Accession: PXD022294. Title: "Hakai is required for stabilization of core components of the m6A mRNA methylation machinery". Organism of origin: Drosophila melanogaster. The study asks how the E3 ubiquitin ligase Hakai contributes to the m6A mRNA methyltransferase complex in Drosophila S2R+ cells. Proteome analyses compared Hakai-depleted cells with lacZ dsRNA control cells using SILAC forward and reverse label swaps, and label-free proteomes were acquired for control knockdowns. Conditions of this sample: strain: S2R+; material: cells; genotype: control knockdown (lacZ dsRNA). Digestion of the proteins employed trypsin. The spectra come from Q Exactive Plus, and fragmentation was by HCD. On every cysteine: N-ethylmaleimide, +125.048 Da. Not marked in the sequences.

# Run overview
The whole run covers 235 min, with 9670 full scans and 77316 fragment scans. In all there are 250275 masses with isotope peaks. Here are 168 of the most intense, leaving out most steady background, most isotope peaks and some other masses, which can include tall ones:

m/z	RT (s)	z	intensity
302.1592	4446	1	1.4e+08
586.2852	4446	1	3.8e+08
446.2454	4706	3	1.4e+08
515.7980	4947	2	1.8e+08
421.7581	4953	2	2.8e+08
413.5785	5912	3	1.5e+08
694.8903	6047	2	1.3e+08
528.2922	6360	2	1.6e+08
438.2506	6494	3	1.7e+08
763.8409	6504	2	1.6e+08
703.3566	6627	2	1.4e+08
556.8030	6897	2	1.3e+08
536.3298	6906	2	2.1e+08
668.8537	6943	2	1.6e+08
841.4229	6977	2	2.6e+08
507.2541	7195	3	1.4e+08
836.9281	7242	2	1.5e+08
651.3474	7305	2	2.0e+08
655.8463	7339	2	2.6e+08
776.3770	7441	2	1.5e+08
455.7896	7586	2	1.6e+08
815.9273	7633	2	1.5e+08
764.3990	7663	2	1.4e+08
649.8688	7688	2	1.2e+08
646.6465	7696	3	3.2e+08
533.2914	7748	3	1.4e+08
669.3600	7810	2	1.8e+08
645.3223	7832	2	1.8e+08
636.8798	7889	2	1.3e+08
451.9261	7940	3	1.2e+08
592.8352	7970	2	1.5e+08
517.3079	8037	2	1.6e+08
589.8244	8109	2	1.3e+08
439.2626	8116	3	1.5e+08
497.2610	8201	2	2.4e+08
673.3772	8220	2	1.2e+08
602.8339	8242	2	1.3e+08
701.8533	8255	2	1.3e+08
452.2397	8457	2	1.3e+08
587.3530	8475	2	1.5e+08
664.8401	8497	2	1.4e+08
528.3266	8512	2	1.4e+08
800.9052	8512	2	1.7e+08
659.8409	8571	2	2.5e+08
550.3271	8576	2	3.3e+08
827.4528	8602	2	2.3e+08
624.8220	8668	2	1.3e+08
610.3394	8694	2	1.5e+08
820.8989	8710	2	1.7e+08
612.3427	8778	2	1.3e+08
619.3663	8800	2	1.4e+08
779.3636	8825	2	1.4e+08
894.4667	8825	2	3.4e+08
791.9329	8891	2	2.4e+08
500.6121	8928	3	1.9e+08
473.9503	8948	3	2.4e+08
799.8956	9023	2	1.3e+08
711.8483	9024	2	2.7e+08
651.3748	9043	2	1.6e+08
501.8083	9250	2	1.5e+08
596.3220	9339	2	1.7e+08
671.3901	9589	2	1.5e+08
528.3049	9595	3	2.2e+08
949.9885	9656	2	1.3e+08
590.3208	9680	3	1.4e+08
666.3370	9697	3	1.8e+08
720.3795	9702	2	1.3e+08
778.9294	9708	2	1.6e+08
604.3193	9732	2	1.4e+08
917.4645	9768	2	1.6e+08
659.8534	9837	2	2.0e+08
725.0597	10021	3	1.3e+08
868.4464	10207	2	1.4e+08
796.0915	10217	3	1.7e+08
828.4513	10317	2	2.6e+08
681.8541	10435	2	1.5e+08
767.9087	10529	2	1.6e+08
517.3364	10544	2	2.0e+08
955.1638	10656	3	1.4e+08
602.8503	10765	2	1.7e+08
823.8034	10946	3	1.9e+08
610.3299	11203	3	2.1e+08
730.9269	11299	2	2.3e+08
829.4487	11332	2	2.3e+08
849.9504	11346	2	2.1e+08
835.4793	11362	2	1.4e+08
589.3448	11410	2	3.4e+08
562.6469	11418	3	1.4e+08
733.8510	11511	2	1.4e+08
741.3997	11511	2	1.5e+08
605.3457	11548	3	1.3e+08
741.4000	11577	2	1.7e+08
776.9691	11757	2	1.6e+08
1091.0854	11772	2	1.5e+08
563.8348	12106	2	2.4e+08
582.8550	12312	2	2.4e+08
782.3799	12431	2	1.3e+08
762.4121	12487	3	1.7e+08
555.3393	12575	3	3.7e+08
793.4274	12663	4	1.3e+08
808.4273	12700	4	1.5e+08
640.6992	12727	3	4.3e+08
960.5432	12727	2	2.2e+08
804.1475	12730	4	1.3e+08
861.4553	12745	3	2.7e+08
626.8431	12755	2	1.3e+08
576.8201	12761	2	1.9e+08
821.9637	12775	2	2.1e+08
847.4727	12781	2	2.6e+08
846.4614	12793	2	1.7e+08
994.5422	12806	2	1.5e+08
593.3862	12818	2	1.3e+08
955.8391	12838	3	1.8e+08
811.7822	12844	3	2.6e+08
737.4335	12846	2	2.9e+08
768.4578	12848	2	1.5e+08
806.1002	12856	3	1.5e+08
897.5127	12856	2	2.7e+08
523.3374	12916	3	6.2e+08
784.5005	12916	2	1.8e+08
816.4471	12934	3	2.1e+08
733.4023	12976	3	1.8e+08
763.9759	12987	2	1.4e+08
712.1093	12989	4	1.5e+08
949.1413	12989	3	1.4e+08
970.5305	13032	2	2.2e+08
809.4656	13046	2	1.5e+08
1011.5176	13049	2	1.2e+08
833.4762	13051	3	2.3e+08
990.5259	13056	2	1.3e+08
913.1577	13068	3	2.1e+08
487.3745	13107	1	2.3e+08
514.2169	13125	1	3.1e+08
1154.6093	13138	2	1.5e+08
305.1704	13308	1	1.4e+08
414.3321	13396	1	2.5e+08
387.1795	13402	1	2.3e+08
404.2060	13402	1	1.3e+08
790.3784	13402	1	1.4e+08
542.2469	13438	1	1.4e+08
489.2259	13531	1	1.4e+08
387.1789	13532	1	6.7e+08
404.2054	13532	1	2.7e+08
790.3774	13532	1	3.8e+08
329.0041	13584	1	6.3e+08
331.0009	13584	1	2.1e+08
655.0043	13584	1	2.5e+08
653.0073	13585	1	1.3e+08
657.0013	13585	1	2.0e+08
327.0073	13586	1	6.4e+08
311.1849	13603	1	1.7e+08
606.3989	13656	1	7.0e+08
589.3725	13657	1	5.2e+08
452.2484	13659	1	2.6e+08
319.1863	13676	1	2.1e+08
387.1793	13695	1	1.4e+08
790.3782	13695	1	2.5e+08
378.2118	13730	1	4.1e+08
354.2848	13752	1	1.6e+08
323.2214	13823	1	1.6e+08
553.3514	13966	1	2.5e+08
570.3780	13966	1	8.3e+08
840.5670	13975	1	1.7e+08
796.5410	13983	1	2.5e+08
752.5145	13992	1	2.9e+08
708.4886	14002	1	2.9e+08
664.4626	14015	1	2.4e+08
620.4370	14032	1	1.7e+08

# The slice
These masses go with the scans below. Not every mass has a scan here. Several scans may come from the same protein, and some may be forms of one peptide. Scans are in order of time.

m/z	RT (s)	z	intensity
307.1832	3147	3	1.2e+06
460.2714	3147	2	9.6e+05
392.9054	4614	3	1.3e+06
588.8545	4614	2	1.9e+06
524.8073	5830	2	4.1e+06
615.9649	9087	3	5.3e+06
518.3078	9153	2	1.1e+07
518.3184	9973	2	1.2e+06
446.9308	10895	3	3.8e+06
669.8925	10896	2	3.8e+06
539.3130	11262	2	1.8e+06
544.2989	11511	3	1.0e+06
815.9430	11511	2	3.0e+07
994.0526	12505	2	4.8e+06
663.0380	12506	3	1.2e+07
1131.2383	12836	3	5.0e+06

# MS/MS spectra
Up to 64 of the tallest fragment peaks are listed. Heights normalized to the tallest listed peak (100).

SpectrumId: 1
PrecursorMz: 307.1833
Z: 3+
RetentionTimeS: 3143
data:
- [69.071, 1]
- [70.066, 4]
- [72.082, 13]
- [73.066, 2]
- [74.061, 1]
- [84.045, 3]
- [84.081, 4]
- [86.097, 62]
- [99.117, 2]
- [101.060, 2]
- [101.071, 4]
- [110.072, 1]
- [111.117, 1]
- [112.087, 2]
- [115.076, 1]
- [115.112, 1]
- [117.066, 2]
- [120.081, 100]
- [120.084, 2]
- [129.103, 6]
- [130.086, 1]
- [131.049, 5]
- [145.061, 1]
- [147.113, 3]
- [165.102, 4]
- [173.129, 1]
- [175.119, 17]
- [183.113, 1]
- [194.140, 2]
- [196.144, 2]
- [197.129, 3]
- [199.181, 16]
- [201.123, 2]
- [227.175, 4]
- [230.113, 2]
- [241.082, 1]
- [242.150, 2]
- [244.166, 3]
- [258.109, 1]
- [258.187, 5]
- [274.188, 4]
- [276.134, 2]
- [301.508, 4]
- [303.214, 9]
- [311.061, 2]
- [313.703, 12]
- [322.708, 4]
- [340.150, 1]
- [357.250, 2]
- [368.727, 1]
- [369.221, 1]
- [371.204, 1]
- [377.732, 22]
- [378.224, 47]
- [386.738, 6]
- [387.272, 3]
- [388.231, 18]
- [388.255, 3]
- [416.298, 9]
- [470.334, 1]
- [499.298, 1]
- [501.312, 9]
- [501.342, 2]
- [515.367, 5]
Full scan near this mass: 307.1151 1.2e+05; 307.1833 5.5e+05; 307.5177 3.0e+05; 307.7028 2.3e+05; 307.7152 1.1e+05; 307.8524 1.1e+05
What each peak is:
72.082 immonium V
84.045 immonium E-H2O
84.081 immonium K-NH3
86.097 immonium L/I
101.071 immonium Q
112.087 immonium R-NH3
120.081 immonium F
175.119 y1
230.113 int(QE-CO)
258.109 int(QE)
258.187 y4++
276.134 b2
301.508 p-NH3+++
303.214 y2
313.703 y5-H2O++
322.708 y5++
377.732 y6-H2O++
378.224 y6-NH3++
386.738 y6++
416.298 y3
515.367 y4
Top hit: FQEVLKR
How sure: 99%
From: Protein MON2 homolog (mon2, Q9VLT1)

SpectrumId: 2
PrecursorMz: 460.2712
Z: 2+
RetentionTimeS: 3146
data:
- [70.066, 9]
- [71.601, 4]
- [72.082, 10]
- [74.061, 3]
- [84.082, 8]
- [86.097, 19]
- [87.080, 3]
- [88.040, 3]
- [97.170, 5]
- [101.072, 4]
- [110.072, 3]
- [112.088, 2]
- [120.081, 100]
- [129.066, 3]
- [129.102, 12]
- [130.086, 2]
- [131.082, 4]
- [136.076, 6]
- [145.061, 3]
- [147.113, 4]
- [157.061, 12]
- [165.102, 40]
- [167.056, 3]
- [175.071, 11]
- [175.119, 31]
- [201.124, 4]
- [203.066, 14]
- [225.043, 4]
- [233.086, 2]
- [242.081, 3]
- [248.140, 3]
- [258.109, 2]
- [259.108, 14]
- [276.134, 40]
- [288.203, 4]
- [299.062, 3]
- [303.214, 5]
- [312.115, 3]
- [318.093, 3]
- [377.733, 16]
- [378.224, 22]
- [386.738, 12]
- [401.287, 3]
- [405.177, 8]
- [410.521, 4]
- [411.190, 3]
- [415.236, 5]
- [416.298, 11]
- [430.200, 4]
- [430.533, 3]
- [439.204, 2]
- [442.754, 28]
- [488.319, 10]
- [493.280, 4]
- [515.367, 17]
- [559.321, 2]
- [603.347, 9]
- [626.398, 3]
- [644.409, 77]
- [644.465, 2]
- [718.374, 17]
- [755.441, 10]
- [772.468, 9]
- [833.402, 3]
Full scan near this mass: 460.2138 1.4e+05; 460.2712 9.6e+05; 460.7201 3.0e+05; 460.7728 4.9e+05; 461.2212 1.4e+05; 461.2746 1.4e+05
The same neutral mass as scan 1, in a different charge state and at about the same time. Shared peaks include scan 1's b2, y1, y2, y3, y4 and y6++.
What each peak is:
72.082 immonium V
84.082 immonium K-NH3
86.097 immonium L/I
101.072 immonium Q
112.088 immonium R-NH3
120.081 immonium F
175.119 y1
248.140 a2
258.109 int(QE)
259.108 b2-NH3
276.134 b2
303.214 y2
377.733 y6-H2O++
378.224 y6-NH3++
386.738 y6++
405.177 b3
416.298 y3
515.367 y4
626.398 y5-H2O
644.409 y5
755.441 y6-NH3
772.468 y6
Top hit: FQEVLKR
How sure: 99%
From: Protein MON2 homolog (mon2, Q9VLT1)
Probably mixed in: SDDDSIIR (2+, m/z 460.72): b2 203.066, y2 288.203, b3 318.093, y3 401.287, y4 488.319, y5 603.347, y6 718.374, y7 833.402

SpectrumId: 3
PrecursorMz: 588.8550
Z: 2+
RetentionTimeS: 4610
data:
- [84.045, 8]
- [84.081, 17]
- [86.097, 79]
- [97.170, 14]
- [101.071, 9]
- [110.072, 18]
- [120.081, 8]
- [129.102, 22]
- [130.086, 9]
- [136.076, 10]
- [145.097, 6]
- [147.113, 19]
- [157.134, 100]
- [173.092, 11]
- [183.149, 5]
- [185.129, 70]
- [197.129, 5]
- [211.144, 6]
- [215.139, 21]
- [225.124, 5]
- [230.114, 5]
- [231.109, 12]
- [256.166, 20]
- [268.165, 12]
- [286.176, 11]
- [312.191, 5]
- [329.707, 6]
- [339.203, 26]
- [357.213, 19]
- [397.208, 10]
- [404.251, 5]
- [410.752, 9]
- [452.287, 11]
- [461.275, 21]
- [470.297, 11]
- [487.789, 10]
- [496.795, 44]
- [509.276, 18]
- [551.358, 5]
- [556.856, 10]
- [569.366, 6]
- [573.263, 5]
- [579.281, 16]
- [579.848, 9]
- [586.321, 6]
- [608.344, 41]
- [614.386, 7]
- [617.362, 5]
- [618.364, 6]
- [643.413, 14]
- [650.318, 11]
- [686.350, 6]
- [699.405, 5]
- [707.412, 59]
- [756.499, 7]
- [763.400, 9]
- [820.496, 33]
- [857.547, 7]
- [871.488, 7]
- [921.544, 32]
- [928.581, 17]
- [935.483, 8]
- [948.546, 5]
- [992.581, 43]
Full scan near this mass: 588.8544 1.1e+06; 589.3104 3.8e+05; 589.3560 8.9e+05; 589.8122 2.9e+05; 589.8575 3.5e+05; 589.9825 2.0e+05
What each peak is:
84.081 immonium K-NH3
86.097 immonium L/I
129.102 y1-H2O
130.086 y1-NH3
145.097 int(AT-CO)
147.113 y1
157.134 a2
173.092 int(AT)
185.129 b2
197.129 int(TL-H2O)
215.139 int(TL)
256.166 b3
268.165 int(IAT-H2O)
286.176 int(IAT)
339.203 b4-H2O
357.213 b4
410.752 y7++
452.287 b5-H2O
461.275 y8++
470.297 b5
487.789 y9-H2O++
496.795 y9++
509.276 y4
551.358 b6-H2O
556.856 p-CH4SO++
569.366 b6
579.848 p-H2O++
608.344 y5
643.413 y6-CH4SO
707.412 y6
756.499 y7-CH4SO
820.496 y7
857.547 y8-CH4SO
921.544 y8
928.581 y9-CH4SO
992.581 y9
Top hit: AIATLVVSM[Oxidation]KK
How sure: 99%
From: Protein MON2 homolog (mon2, Q9VLT1)

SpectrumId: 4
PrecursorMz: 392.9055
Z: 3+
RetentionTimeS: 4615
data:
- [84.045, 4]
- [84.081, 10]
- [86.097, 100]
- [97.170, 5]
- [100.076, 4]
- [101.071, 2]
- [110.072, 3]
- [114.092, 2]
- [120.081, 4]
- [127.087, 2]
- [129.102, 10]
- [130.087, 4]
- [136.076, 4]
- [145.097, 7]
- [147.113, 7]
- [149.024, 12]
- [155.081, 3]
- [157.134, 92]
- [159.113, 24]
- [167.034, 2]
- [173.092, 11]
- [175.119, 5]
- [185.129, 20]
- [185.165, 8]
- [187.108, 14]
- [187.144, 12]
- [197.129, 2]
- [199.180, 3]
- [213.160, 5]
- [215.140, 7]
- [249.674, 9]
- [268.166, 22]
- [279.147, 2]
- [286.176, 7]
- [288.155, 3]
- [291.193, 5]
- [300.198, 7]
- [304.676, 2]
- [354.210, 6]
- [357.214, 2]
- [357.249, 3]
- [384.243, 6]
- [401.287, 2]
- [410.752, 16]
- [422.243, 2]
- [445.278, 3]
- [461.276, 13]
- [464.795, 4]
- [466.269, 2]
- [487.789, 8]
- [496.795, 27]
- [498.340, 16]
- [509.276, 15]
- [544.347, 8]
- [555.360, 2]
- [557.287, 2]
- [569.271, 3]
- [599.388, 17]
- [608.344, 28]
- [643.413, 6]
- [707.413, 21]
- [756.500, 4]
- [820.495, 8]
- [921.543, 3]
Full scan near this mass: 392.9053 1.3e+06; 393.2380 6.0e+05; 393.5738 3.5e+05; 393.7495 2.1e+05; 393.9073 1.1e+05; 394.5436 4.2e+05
Same neutral mass as scan 3, in a different charge state and at about the same time. Shared peaks include scan 3's y4, y5, y6, y7, y7++, y8, y8++ and y9++.
What each peak is:
84.081 immonium K-NH3
86.097 immonium L/I
129.102 y1-H2O
130.087 y1-NH3
145.097 int(AT-CO)
147.113 y1
155.081 int(AT-H2O)
157.134 a2
159.113 int(VS-CO)
173.092 int(AT)
185.129 b2
185.165 int(LV-CO)
187.108 int(VS)
187.144 int(TL-CO)
197.129 int(TL-H2O)
213.160 int(LV)
215.140 int(TL)
268.166 int(IAT-H2O)
286.176 int(IAT)
304.676 y5++
354.210 y6++
357.214 b4
410.752 y7++
422.243 y3
445.278 y4-CH4SO
461.276 y8++
464.795 y9-CH4SO++
487.789 y9-H2O++
496.795 y9++
509.276 y4
544.347 y5-CH4SO
608.344 y5
643.413 y6-CH4SO
707.413 y6
756.500 y7-CH4SO
820.495 y7
921.543 y8
Top hit: AIATLVVSM[Oxidation]KK
How sure: 99%
From: Protein MON2 homolog (mon2, Q9VLT1)

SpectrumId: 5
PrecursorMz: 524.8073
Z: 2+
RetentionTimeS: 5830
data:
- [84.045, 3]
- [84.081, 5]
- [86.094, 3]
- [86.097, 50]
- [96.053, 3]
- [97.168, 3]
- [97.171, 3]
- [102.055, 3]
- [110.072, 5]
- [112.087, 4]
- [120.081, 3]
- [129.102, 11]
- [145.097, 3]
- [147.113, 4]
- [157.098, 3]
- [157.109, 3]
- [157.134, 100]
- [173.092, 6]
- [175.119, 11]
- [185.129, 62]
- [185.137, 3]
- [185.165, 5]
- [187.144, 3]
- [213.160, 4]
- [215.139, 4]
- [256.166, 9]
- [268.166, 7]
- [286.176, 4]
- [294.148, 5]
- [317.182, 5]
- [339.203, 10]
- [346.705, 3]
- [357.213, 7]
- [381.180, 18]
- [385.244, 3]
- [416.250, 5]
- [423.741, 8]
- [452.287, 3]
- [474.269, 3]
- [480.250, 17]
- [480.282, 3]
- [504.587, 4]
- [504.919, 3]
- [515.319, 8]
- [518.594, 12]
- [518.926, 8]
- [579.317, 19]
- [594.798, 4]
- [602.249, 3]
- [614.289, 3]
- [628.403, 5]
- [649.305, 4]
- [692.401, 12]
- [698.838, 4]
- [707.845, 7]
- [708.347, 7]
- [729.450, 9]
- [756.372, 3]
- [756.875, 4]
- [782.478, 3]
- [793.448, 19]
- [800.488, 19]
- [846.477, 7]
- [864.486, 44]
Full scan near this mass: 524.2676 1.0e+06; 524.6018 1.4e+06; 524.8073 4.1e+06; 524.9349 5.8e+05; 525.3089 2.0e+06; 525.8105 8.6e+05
Relative to scan 4, this peptide measures about 128.09 Da lighter. The peaks in common include that scan's b2, b4 and y1. Shifted by that mass: scan 4's y3 to 294.148 (y2 here), y4 to 381.180 (y3 here), y5 to 480.250 (y4 here), y6 to 579.317 (y5 here), y7 to 692.401 (y6 here).
What each peak is:
84.081 immonium K-NH3
86.097 immonium L/I
129.102 y1-H2O
145.097 int(AT-CO)
147.113 y1
157.134 a2
173.092 int(AT)
185.129 b2
185.165 int(LV-CO)
187.144 int(TL-CO)
213.160 int(LV)
215.139 int(TL)
256.166 b3
268.166 int(IAT-H2O)
286.176 int(IAT)
294.148 y2
317.182 y3-CH4SO
339.203 b4-H2O
346.705 y6++
357.213 b4
381.180 y3
385.244 int(ATLV)
416.250 y4-CH4SO
423.741 y8-H2O++
452.287 b5-H2O
480.250 y4
480.282 y9-H2O++
515.319 y5-CH4SO
579.317 y5
628.403 y6-CH4SO
692.401 y6
729.450 y7-CH4SO
793.448 y7
800.488 y8-CH4SO
846.477 y8-H2O
864.486 y8
Top hit: AIATLVVSM[Oxidation]K
How sure: 99%
From: Protein MON2 homolog (mon2, Q9VLT1)

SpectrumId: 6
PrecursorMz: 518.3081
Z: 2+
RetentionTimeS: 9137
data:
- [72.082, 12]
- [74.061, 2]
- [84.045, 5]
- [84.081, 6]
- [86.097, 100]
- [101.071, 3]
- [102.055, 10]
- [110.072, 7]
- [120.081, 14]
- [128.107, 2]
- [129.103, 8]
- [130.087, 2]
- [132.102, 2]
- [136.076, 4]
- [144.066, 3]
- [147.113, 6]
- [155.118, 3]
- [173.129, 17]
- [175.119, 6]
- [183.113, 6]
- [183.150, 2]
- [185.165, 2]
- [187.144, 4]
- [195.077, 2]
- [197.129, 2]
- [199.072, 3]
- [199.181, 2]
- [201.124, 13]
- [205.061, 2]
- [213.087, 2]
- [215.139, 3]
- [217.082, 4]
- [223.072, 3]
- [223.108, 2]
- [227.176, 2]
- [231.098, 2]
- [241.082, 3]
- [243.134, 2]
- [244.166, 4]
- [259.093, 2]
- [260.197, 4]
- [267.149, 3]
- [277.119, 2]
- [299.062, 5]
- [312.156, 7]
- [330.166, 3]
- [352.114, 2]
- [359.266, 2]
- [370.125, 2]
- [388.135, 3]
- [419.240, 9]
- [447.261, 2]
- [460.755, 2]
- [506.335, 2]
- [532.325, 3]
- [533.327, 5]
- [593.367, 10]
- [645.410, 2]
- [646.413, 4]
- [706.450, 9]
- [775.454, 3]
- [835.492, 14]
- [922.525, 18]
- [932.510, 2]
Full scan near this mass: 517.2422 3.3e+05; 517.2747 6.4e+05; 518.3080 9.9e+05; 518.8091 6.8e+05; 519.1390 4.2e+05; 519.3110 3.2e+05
What each peak is:
72.082 immonium V
84.045 immonium E-H2O
84.081 immonium K-NH3
86.097 immonium L/I
102.055 immonium E
120.081 immonium F
129.103 y1-H2O
130.087 y1-NH3
147.113 y1
173.129 a2
183.113 b2-H2O
199.072 int(SE-H2O)
201.124 b2
215.139 int(EI-CO)
217.082 int(SE)
243.134 int(EI)
260.197 y2
312.156 b3-H2O
330.166 b3
359.266 y3
447.261 int(ISFV)
506.335 y4
593.367 y5
706.450 y6
835.492 y7
922.525 y8
Top hit: LSEISFVLK
How sure: 99%
From: Protein MON2 homolog (mon2, Q9VLT1)

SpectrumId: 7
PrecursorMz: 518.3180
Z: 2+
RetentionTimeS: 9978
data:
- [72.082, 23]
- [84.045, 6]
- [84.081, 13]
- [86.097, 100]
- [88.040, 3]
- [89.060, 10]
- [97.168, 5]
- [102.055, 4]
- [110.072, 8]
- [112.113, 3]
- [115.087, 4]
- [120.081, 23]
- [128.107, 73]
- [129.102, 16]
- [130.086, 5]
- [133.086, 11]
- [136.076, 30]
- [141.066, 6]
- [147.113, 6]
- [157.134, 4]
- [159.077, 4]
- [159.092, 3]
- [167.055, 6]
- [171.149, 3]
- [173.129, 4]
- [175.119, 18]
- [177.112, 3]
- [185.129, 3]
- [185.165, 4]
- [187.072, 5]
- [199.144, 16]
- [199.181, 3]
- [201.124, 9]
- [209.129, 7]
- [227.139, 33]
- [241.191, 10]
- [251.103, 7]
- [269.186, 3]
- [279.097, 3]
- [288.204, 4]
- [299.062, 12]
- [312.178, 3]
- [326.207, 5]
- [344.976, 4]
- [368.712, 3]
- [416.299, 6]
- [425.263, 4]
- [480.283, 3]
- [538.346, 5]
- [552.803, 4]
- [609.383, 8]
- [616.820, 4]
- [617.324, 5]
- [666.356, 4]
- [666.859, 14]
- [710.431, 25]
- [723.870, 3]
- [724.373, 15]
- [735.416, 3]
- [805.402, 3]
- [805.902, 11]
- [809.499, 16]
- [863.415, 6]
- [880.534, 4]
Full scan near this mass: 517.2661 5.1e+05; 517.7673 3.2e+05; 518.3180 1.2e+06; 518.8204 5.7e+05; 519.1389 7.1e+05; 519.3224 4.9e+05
What each peak is:
72.082 immonium V
86.097 immonium L/I
110.072 immonium H
128.107 a1
157.134 int(AL-CO)
173.129 int(VT-CO)
175.119 y1
185.129 int(AL)
199.144 a2
201.124 int(VT)
209.129 b2-H2O
227.139 b2
312.178 y2
326.207 b3
425.263 y3
480.283 b5-H2O
538.346 y4
609.383 y5
710.431 y6
809.499 y7
880.534 y8
Top hit: [Acetyl]-LAVTALLHR
How sure: 85%
Other contenders: other, probability 15%
From: Protein MON2 homolog (mon2, Q9VLT1)

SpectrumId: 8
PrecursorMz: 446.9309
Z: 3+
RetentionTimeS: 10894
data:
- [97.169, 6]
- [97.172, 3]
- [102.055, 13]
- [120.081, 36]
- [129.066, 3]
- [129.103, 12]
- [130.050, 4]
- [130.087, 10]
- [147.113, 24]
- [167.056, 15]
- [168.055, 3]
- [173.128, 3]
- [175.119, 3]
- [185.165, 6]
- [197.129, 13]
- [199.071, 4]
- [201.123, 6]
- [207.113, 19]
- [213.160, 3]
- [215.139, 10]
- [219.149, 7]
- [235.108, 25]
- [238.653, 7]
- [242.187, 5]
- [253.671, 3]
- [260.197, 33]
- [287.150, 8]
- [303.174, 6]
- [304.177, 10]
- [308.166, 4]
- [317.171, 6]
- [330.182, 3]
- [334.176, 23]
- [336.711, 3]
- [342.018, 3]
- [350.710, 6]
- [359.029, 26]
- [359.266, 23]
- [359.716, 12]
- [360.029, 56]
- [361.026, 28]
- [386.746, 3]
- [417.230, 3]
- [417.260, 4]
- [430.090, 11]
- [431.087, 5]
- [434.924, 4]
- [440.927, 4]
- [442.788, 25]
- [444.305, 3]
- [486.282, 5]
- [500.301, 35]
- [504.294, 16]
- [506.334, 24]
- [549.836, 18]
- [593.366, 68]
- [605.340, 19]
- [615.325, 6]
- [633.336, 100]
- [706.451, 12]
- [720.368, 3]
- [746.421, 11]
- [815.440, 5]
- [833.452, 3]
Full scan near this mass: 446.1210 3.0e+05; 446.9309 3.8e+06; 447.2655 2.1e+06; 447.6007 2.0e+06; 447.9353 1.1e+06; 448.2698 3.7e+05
Against scan 6, the neutral mass is about 303.17 Da heavier. Shared peaks include scan 6's y1, y2, y3, y4, y5 and y6. Moved by the same mass: that scan's b2 to 504.294 (b4 here), b3 to 633.336 (b5 here).
What each peak is:
102.055 immonium E
120.081 immonium F
129.103 y1-H2O
130.087 y1-NH3
147.113 y1
173.128 int(LS-CO)
185.165 int(VL-CO)
201.123 int(LS)
207.113 int(SF-CO)
213.160 int(VL)
235.108 int(SF)
242.187 y2-H2O
253.671 y4++
260.197 y2
287.150 b2-NH3
304.177 b2
308.166 b5-H2O++
317.171 b5++
334.176 int(SFV)
359.266 y3
417.230 b7++
417.260 b3
440.927 p-H2O+++
486.282 b4-H2O
504.294 b4
506.334 y4
593.366 y5
605.340 a5
615.325 b5-H2O
633.336 b5
706.451 y6
746.421 b6
815.440 b7-H2O
833.452 b7
Top hit: FRLSEISFVLK
How sure: 99%
From: Protein MON2 homolog (mon2, Q9VLT1)

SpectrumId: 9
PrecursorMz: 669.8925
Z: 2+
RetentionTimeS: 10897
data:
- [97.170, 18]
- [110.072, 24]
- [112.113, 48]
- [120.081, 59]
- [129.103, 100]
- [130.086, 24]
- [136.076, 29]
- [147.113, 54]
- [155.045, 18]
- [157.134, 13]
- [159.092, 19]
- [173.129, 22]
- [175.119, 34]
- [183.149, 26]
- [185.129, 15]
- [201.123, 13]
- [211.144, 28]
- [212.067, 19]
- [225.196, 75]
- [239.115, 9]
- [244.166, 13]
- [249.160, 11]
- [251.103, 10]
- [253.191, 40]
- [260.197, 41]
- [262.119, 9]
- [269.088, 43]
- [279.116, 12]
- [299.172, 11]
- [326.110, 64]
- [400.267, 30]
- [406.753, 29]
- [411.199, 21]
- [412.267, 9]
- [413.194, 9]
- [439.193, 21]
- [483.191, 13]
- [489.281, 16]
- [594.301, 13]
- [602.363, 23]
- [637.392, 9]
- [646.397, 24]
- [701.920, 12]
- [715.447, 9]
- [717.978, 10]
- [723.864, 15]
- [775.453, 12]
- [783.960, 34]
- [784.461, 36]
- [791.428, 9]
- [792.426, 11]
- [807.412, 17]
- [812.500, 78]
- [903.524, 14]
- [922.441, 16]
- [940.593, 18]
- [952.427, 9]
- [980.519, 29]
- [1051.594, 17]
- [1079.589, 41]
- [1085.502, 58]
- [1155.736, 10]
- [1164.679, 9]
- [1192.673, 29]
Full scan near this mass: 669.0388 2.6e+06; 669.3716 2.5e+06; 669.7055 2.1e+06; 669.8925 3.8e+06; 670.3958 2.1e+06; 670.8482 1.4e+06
What each peak is:
120.081 immonium F
129.103 y1-H2O
130.086 y1-NH3
147.113 y1
260.197 y2
980.519 b8
1051.594 a9
1079.589 b9
1164.679 a10
1192.673 b10
Top hit: FRLSEISFVLK
How sure: 90%
From: Protein MON2 homolog (mon2, Q9VLT1)

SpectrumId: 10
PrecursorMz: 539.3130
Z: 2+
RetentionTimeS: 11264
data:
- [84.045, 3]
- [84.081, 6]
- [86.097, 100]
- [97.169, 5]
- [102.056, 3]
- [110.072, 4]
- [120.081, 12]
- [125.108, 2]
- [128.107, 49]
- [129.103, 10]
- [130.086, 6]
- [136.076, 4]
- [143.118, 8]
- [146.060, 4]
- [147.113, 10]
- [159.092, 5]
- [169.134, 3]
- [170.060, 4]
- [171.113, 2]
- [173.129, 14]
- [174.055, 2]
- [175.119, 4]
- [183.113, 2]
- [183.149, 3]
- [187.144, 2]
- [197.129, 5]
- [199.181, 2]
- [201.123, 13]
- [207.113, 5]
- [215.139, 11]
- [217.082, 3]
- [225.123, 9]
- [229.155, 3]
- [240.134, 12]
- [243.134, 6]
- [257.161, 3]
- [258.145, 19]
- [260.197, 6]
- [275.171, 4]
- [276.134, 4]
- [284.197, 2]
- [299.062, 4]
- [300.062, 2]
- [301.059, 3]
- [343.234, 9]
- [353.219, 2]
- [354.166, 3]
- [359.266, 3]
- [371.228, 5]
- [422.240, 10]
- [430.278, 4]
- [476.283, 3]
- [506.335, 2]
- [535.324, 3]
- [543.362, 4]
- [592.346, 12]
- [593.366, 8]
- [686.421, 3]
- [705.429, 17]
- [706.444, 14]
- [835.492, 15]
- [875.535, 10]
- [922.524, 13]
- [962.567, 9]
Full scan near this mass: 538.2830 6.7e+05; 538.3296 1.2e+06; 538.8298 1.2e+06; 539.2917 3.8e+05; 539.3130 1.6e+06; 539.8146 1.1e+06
Against scan 6, the neutral mass is about 42.01 Da heavier. The peaks in common include that scan's y1, y2, y3, y4, y5, y6, y7 and y8. Shifted by that mass: that scan's b2 to 243.134.
What each peak is:
84.045 immonium E-H2O
84.081 immonium K-NH3
86.097 immonium L/I
102.056 immonium E
120.081 immonium F
128.107 a1
129.103 y1-H2O
130.086 y1-NH3
147.113 y1
173.129 int(IS-CO)
183.113 int(IS-H2O)
201.123 int(IS)
215.139 a2
217.082 int(SE)
225.123 b2-H2O
243.134 b2
260.197 y2
354.166 b3-H2O
359.266 y3
506.335 y4
593.366 y5
706.444 y6
835.492 y7
922.524 y8
Top hit: [Acetyl]-LSEISFVLK
How sure: 85%
Other contenders: other, probability 15%
From: Protein MON2 homolog (mon2, Q9VLT1)

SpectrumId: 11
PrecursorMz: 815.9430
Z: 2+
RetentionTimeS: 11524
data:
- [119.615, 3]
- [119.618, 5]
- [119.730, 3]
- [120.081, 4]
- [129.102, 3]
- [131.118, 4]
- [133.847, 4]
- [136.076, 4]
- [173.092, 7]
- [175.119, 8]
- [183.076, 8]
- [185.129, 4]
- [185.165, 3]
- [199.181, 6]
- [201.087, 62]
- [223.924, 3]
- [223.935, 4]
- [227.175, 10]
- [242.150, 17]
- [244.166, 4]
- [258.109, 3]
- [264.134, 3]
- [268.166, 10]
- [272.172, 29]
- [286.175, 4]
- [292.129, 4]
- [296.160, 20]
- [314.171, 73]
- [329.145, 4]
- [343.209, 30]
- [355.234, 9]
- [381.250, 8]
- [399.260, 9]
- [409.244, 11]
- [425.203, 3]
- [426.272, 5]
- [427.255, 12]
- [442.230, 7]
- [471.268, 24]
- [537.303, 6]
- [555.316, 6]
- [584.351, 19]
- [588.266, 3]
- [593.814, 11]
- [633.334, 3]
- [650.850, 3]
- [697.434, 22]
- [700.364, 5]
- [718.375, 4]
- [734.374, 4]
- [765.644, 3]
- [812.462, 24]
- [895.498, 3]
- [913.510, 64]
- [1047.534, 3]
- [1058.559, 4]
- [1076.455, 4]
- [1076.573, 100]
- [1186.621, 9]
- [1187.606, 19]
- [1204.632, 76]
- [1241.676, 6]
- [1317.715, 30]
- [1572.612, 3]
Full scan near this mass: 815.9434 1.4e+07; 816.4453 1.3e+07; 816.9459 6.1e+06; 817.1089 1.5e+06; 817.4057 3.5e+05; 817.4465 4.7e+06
What each peak is:
136.076 immonium Y
173.092 a2
175.119 y1
183.076 b2-H2O
185.129 int(AL)
199.181 int(LL-CO)
201.087 b2
227.175 int(LL)
242.150 int(LQ)
264.134 int(QY-CO)
272.172 y2
286.175 a3
292.129 int(QY)
296.160 b3-H2O
314.171 b3
343.209 y3
355.234 int(LLQ)
399.260 a4
409.244 b4-H2O
426.272 int(ALLQ)
427.255 b4
471.268 y4
537.303 b5-H2O
555.316 b5
584.351 y5
593.814 y10-H2O++
650.850 y11-NH3++
697.434 y6
700.364 b6-H2O
718.375 b6
812.462 y7
895.498 y8-H2O
913.510 y8
1047.534 b9
1058.559 y9-H2O
1076.573 y9
1186.621 y10-H2O
1187.606 y10-NH3
1204.632 y10
1317.715 y11
Top hit: EALLQYTDLLQAPR
How sure: 99%
From: Protein MON2 homolog (mon2, Q9VLT1)

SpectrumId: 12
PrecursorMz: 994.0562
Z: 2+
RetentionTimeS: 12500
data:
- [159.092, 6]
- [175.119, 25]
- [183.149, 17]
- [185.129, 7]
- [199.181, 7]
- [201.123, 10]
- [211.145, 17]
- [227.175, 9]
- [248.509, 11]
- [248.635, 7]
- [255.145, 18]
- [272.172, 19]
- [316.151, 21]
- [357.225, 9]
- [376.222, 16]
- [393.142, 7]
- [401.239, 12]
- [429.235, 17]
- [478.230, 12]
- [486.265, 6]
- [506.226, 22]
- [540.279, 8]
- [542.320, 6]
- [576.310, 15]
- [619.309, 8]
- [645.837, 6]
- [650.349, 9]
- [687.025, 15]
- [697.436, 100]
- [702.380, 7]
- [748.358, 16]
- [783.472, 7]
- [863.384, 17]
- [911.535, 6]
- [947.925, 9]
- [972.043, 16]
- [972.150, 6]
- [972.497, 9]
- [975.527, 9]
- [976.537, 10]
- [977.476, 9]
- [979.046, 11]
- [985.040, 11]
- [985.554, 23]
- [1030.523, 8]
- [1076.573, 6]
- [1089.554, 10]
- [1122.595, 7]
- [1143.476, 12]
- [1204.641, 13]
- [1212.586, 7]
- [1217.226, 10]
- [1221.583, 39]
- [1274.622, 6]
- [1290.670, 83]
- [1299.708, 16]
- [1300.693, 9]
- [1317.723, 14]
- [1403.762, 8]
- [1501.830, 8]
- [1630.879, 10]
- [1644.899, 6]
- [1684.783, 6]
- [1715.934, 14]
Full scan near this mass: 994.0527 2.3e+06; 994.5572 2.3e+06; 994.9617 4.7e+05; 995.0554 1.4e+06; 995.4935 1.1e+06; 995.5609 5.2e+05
Against scan 11, this peptide measures about 356.23 Da heavier. The peaks in common include that scan's y1, y2, y6, y9, y10 and y11. Shifted by that mass: that scan's b4 to 783.472 (b7 here), b5 to 911.535 (b8 here), b9 to 1403.762 (b12 here).
What each peak is:
175.119 y1
185.129 int(AL)
199.181 int(LL-CO)
201.123 b2
227.175 int(LL)
255.145 y2-NH3
272.172 y2
357.225 b3
486.265 b4
540.279 b5-NH3
645.837 b11++
697.436 y6
702.380 b12++
783.472 b7
911.535 b8
985.040 p-H2O++
1076.573 y9
1204.641 y10
1290.670 b11
1299.708 y11-H2O
1300.693 y11-NH3
1317.723 y11
1403.762 b12
1501.830 y13
1630.879 y14
1644.899 b14
1715.934 b15
Top hit: SLREALLQYTDLLQAPR
How sure: 99%
From: Protein MON2 homolog (mon2, Q9VLT1)

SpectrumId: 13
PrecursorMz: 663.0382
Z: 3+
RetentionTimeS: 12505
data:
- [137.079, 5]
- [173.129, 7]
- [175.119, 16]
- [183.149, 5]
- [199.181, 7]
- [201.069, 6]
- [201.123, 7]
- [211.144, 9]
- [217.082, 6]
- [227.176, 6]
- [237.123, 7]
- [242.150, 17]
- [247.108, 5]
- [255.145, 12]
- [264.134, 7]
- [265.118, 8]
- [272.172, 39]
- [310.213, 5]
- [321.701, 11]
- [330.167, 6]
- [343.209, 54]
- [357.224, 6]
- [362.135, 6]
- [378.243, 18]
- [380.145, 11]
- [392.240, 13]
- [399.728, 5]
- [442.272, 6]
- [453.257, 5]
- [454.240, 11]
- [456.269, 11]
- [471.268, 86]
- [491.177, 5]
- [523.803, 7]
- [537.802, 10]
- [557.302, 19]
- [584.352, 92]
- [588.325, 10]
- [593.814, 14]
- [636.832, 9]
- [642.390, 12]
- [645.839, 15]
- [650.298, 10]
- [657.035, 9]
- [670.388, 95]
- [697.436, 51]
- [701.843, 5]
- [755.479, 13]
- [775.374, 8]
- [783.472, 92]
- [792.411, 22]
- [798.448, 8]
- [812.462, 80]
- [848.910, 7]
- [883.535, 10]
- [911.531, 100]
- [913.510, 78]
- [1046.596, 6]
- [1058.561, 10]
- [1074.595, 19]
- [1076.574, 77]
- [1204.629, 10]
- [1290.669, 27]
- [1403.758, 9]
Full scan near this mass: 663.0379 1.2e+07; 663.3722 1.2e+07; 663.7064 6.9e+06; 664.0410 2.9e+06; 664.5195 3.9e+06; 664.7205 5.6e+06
The same neutral mass as scan 12, in a different charge state and at about the same time. The peaks in common include that scan's b11, b11++, b12, y1, y2, y6, y9 and y10.
What each peak is:
173.129 a2
175.119 y1
199.181 int(LL-CO)
201.123 b2
217.082 int(TD)
227.176 int(LL)
237.123 int(YT-CO)
242.150 int(LQ)
247.108 int(YT-H2O)
255.145 y2-NH3
265.118 int(YT)
272.172 y2
330.167 int(TDL)
343.209 y3
357.224 b3
362.135 int(YTD-H2O)
380.145 int(YTD)
392.240 b7++
453.257 y4-H2O
454.240 y4-NH3
456.269 b8++
471.268 y4
537.802 b9++
557.302 b5
584.352 y5
588.325 b10++
593.814 y10-H2O++
636.832 b11-H2O++
642.390 a6
645.839 b11++
657.035 p-H2O+++
670.388 b6
697.436 y6
755.479 a7
783.472 b7
812.462 y7
883.535 a8
911.531 b8
913.510 y8
1046.596 a9
1058.561 y9-H2O
1074.595 b9
1076.574 y9
1204.629 y10
1290.669 b11
1403.758 b12
Top hit: SLREALLQYTDLLQAPR
How sure: 99%
From: Protein MON2 homolog (mon2, Q9VLT1)

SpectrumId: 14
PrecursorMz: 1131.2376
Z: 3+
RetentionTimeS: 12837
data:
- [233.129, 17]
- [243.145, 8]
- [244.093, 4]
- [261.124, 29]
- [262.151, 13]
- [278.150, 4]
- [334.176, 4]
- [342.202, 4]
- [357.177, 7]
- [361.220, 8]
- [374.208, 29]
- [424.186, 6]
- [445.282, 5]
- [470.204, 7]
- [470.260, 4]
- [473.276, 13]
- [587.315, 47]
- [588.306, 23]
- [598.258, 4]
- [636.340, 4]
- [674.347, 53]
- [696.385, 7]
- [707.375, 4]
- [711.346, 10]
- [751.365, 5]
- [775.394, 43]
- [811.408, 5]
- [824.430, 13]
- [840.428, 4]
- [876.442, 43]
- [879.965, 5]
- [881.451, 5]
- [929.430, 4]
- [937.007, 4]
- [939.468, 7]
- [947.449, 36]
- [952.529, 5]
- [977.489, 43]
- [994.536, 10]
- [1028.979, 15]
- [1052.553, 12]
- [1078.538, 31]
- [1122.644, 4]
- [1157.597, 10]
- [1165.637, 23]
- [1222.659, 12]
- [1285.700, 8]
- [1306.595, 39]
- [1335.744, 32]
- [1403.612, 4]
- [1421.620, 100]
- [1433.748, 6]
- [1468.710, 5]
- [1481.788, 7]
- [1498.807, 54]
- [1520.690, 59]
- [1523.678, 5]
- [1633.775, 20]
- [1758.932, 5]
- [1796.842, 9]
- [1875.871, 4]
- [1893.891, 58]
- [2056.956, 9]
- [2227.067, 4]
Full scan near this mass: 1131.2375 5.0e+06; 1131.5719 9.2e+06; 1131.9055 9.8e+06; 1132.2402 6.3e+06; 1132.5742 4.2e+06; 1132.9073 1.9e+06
What each peak is:
233.129 int(YP-CO)
243.145 int(NK)
244.093 int(DQ)
261.124 int(YP)
262.151 y2
334.176 int(GLY)
357.177 int(DQL)
361.220 y3
374.208 int(LYP)
424.186 int(YPY)
470.204 int(PAWD)
470.260 int(DQLI)
473.276 int(PYLV)
587.315 y5
588.306 int(PYLVD)
598.258 int(PAWDQ)
674.347 y6
696.385 b6
711.346 int(PAWDQL)
775.394 y7
811.408 b7
876.442 y8
879.965 b15++
939.468 b8
947.449 y16++
977.489 y9
1028.979 y17++
1052.553 b9
1078.538 y10
1165.637 b10
1222.659 b11
1306.595 y11
1335.744 b12
1403.612 y12-H2O
1421.620 y12
1468.710 y25-NH3++
1481.788 b13-NH3
1498.807 b13
1520.690 y13
1633.775 y14
1758.932 b15
1796.842 y15
1875.871 y16-H2O
1893.891 y16
2056.956 y17
2227.067 y19
Top hit: VNKPAWDQLIGLYPYLVDCTTTTSPEVSR
How sure: 99%
From: Protein MON2 homolog (mon2, Q9VLT1)

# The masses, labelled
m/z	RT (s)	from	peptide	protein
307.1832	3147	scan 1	FQEVLKR	mon2
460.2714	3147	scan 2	FQEVLKR	mon2
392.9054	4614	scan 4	AIATLVVSM[Oxidation]KK	mon2
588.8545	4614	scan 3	AIATLVVSM[Oxidation]KK	mon2
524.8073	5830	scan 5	AIATLVVSM[Oxidation]K	mon2
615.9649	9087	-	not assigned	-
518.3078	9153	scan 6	LSEISFVLK	mon2
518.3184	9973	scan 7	[Acetyl]-LAVTALLHR	mon2
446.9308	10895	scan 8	FRLSEISFVLK	mon2
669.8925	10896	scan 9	FRLSEISFVLK	mon2
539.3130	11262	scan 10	[Acetyl]-LSEISFVLK	mon2
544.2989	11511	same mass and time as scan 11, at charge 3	EALLQYTDLLQAPR	mon2
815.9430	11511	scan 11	EALLQYTDLLQAPR	mon2
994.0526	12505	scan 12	SLREALLQYTDLLQAPR	mon2
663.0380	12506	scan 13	SLREALLQYTDLLQAPR	mon2
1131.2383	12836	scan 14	VNKPAWDQLIGLYPYLVDCTTTTSPEVSR	mon2

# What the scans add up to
- Scans 1, 2, 3, 4, 5, 6, 7, 8, 9, 10, 11, 12, 13 and 14: 9 peptides of Protein MON2 homolog (mon2, Q9VLT1). These scans cover residues 1563-1578, 1594-1615 and 1621-1666 of its 1684 residues.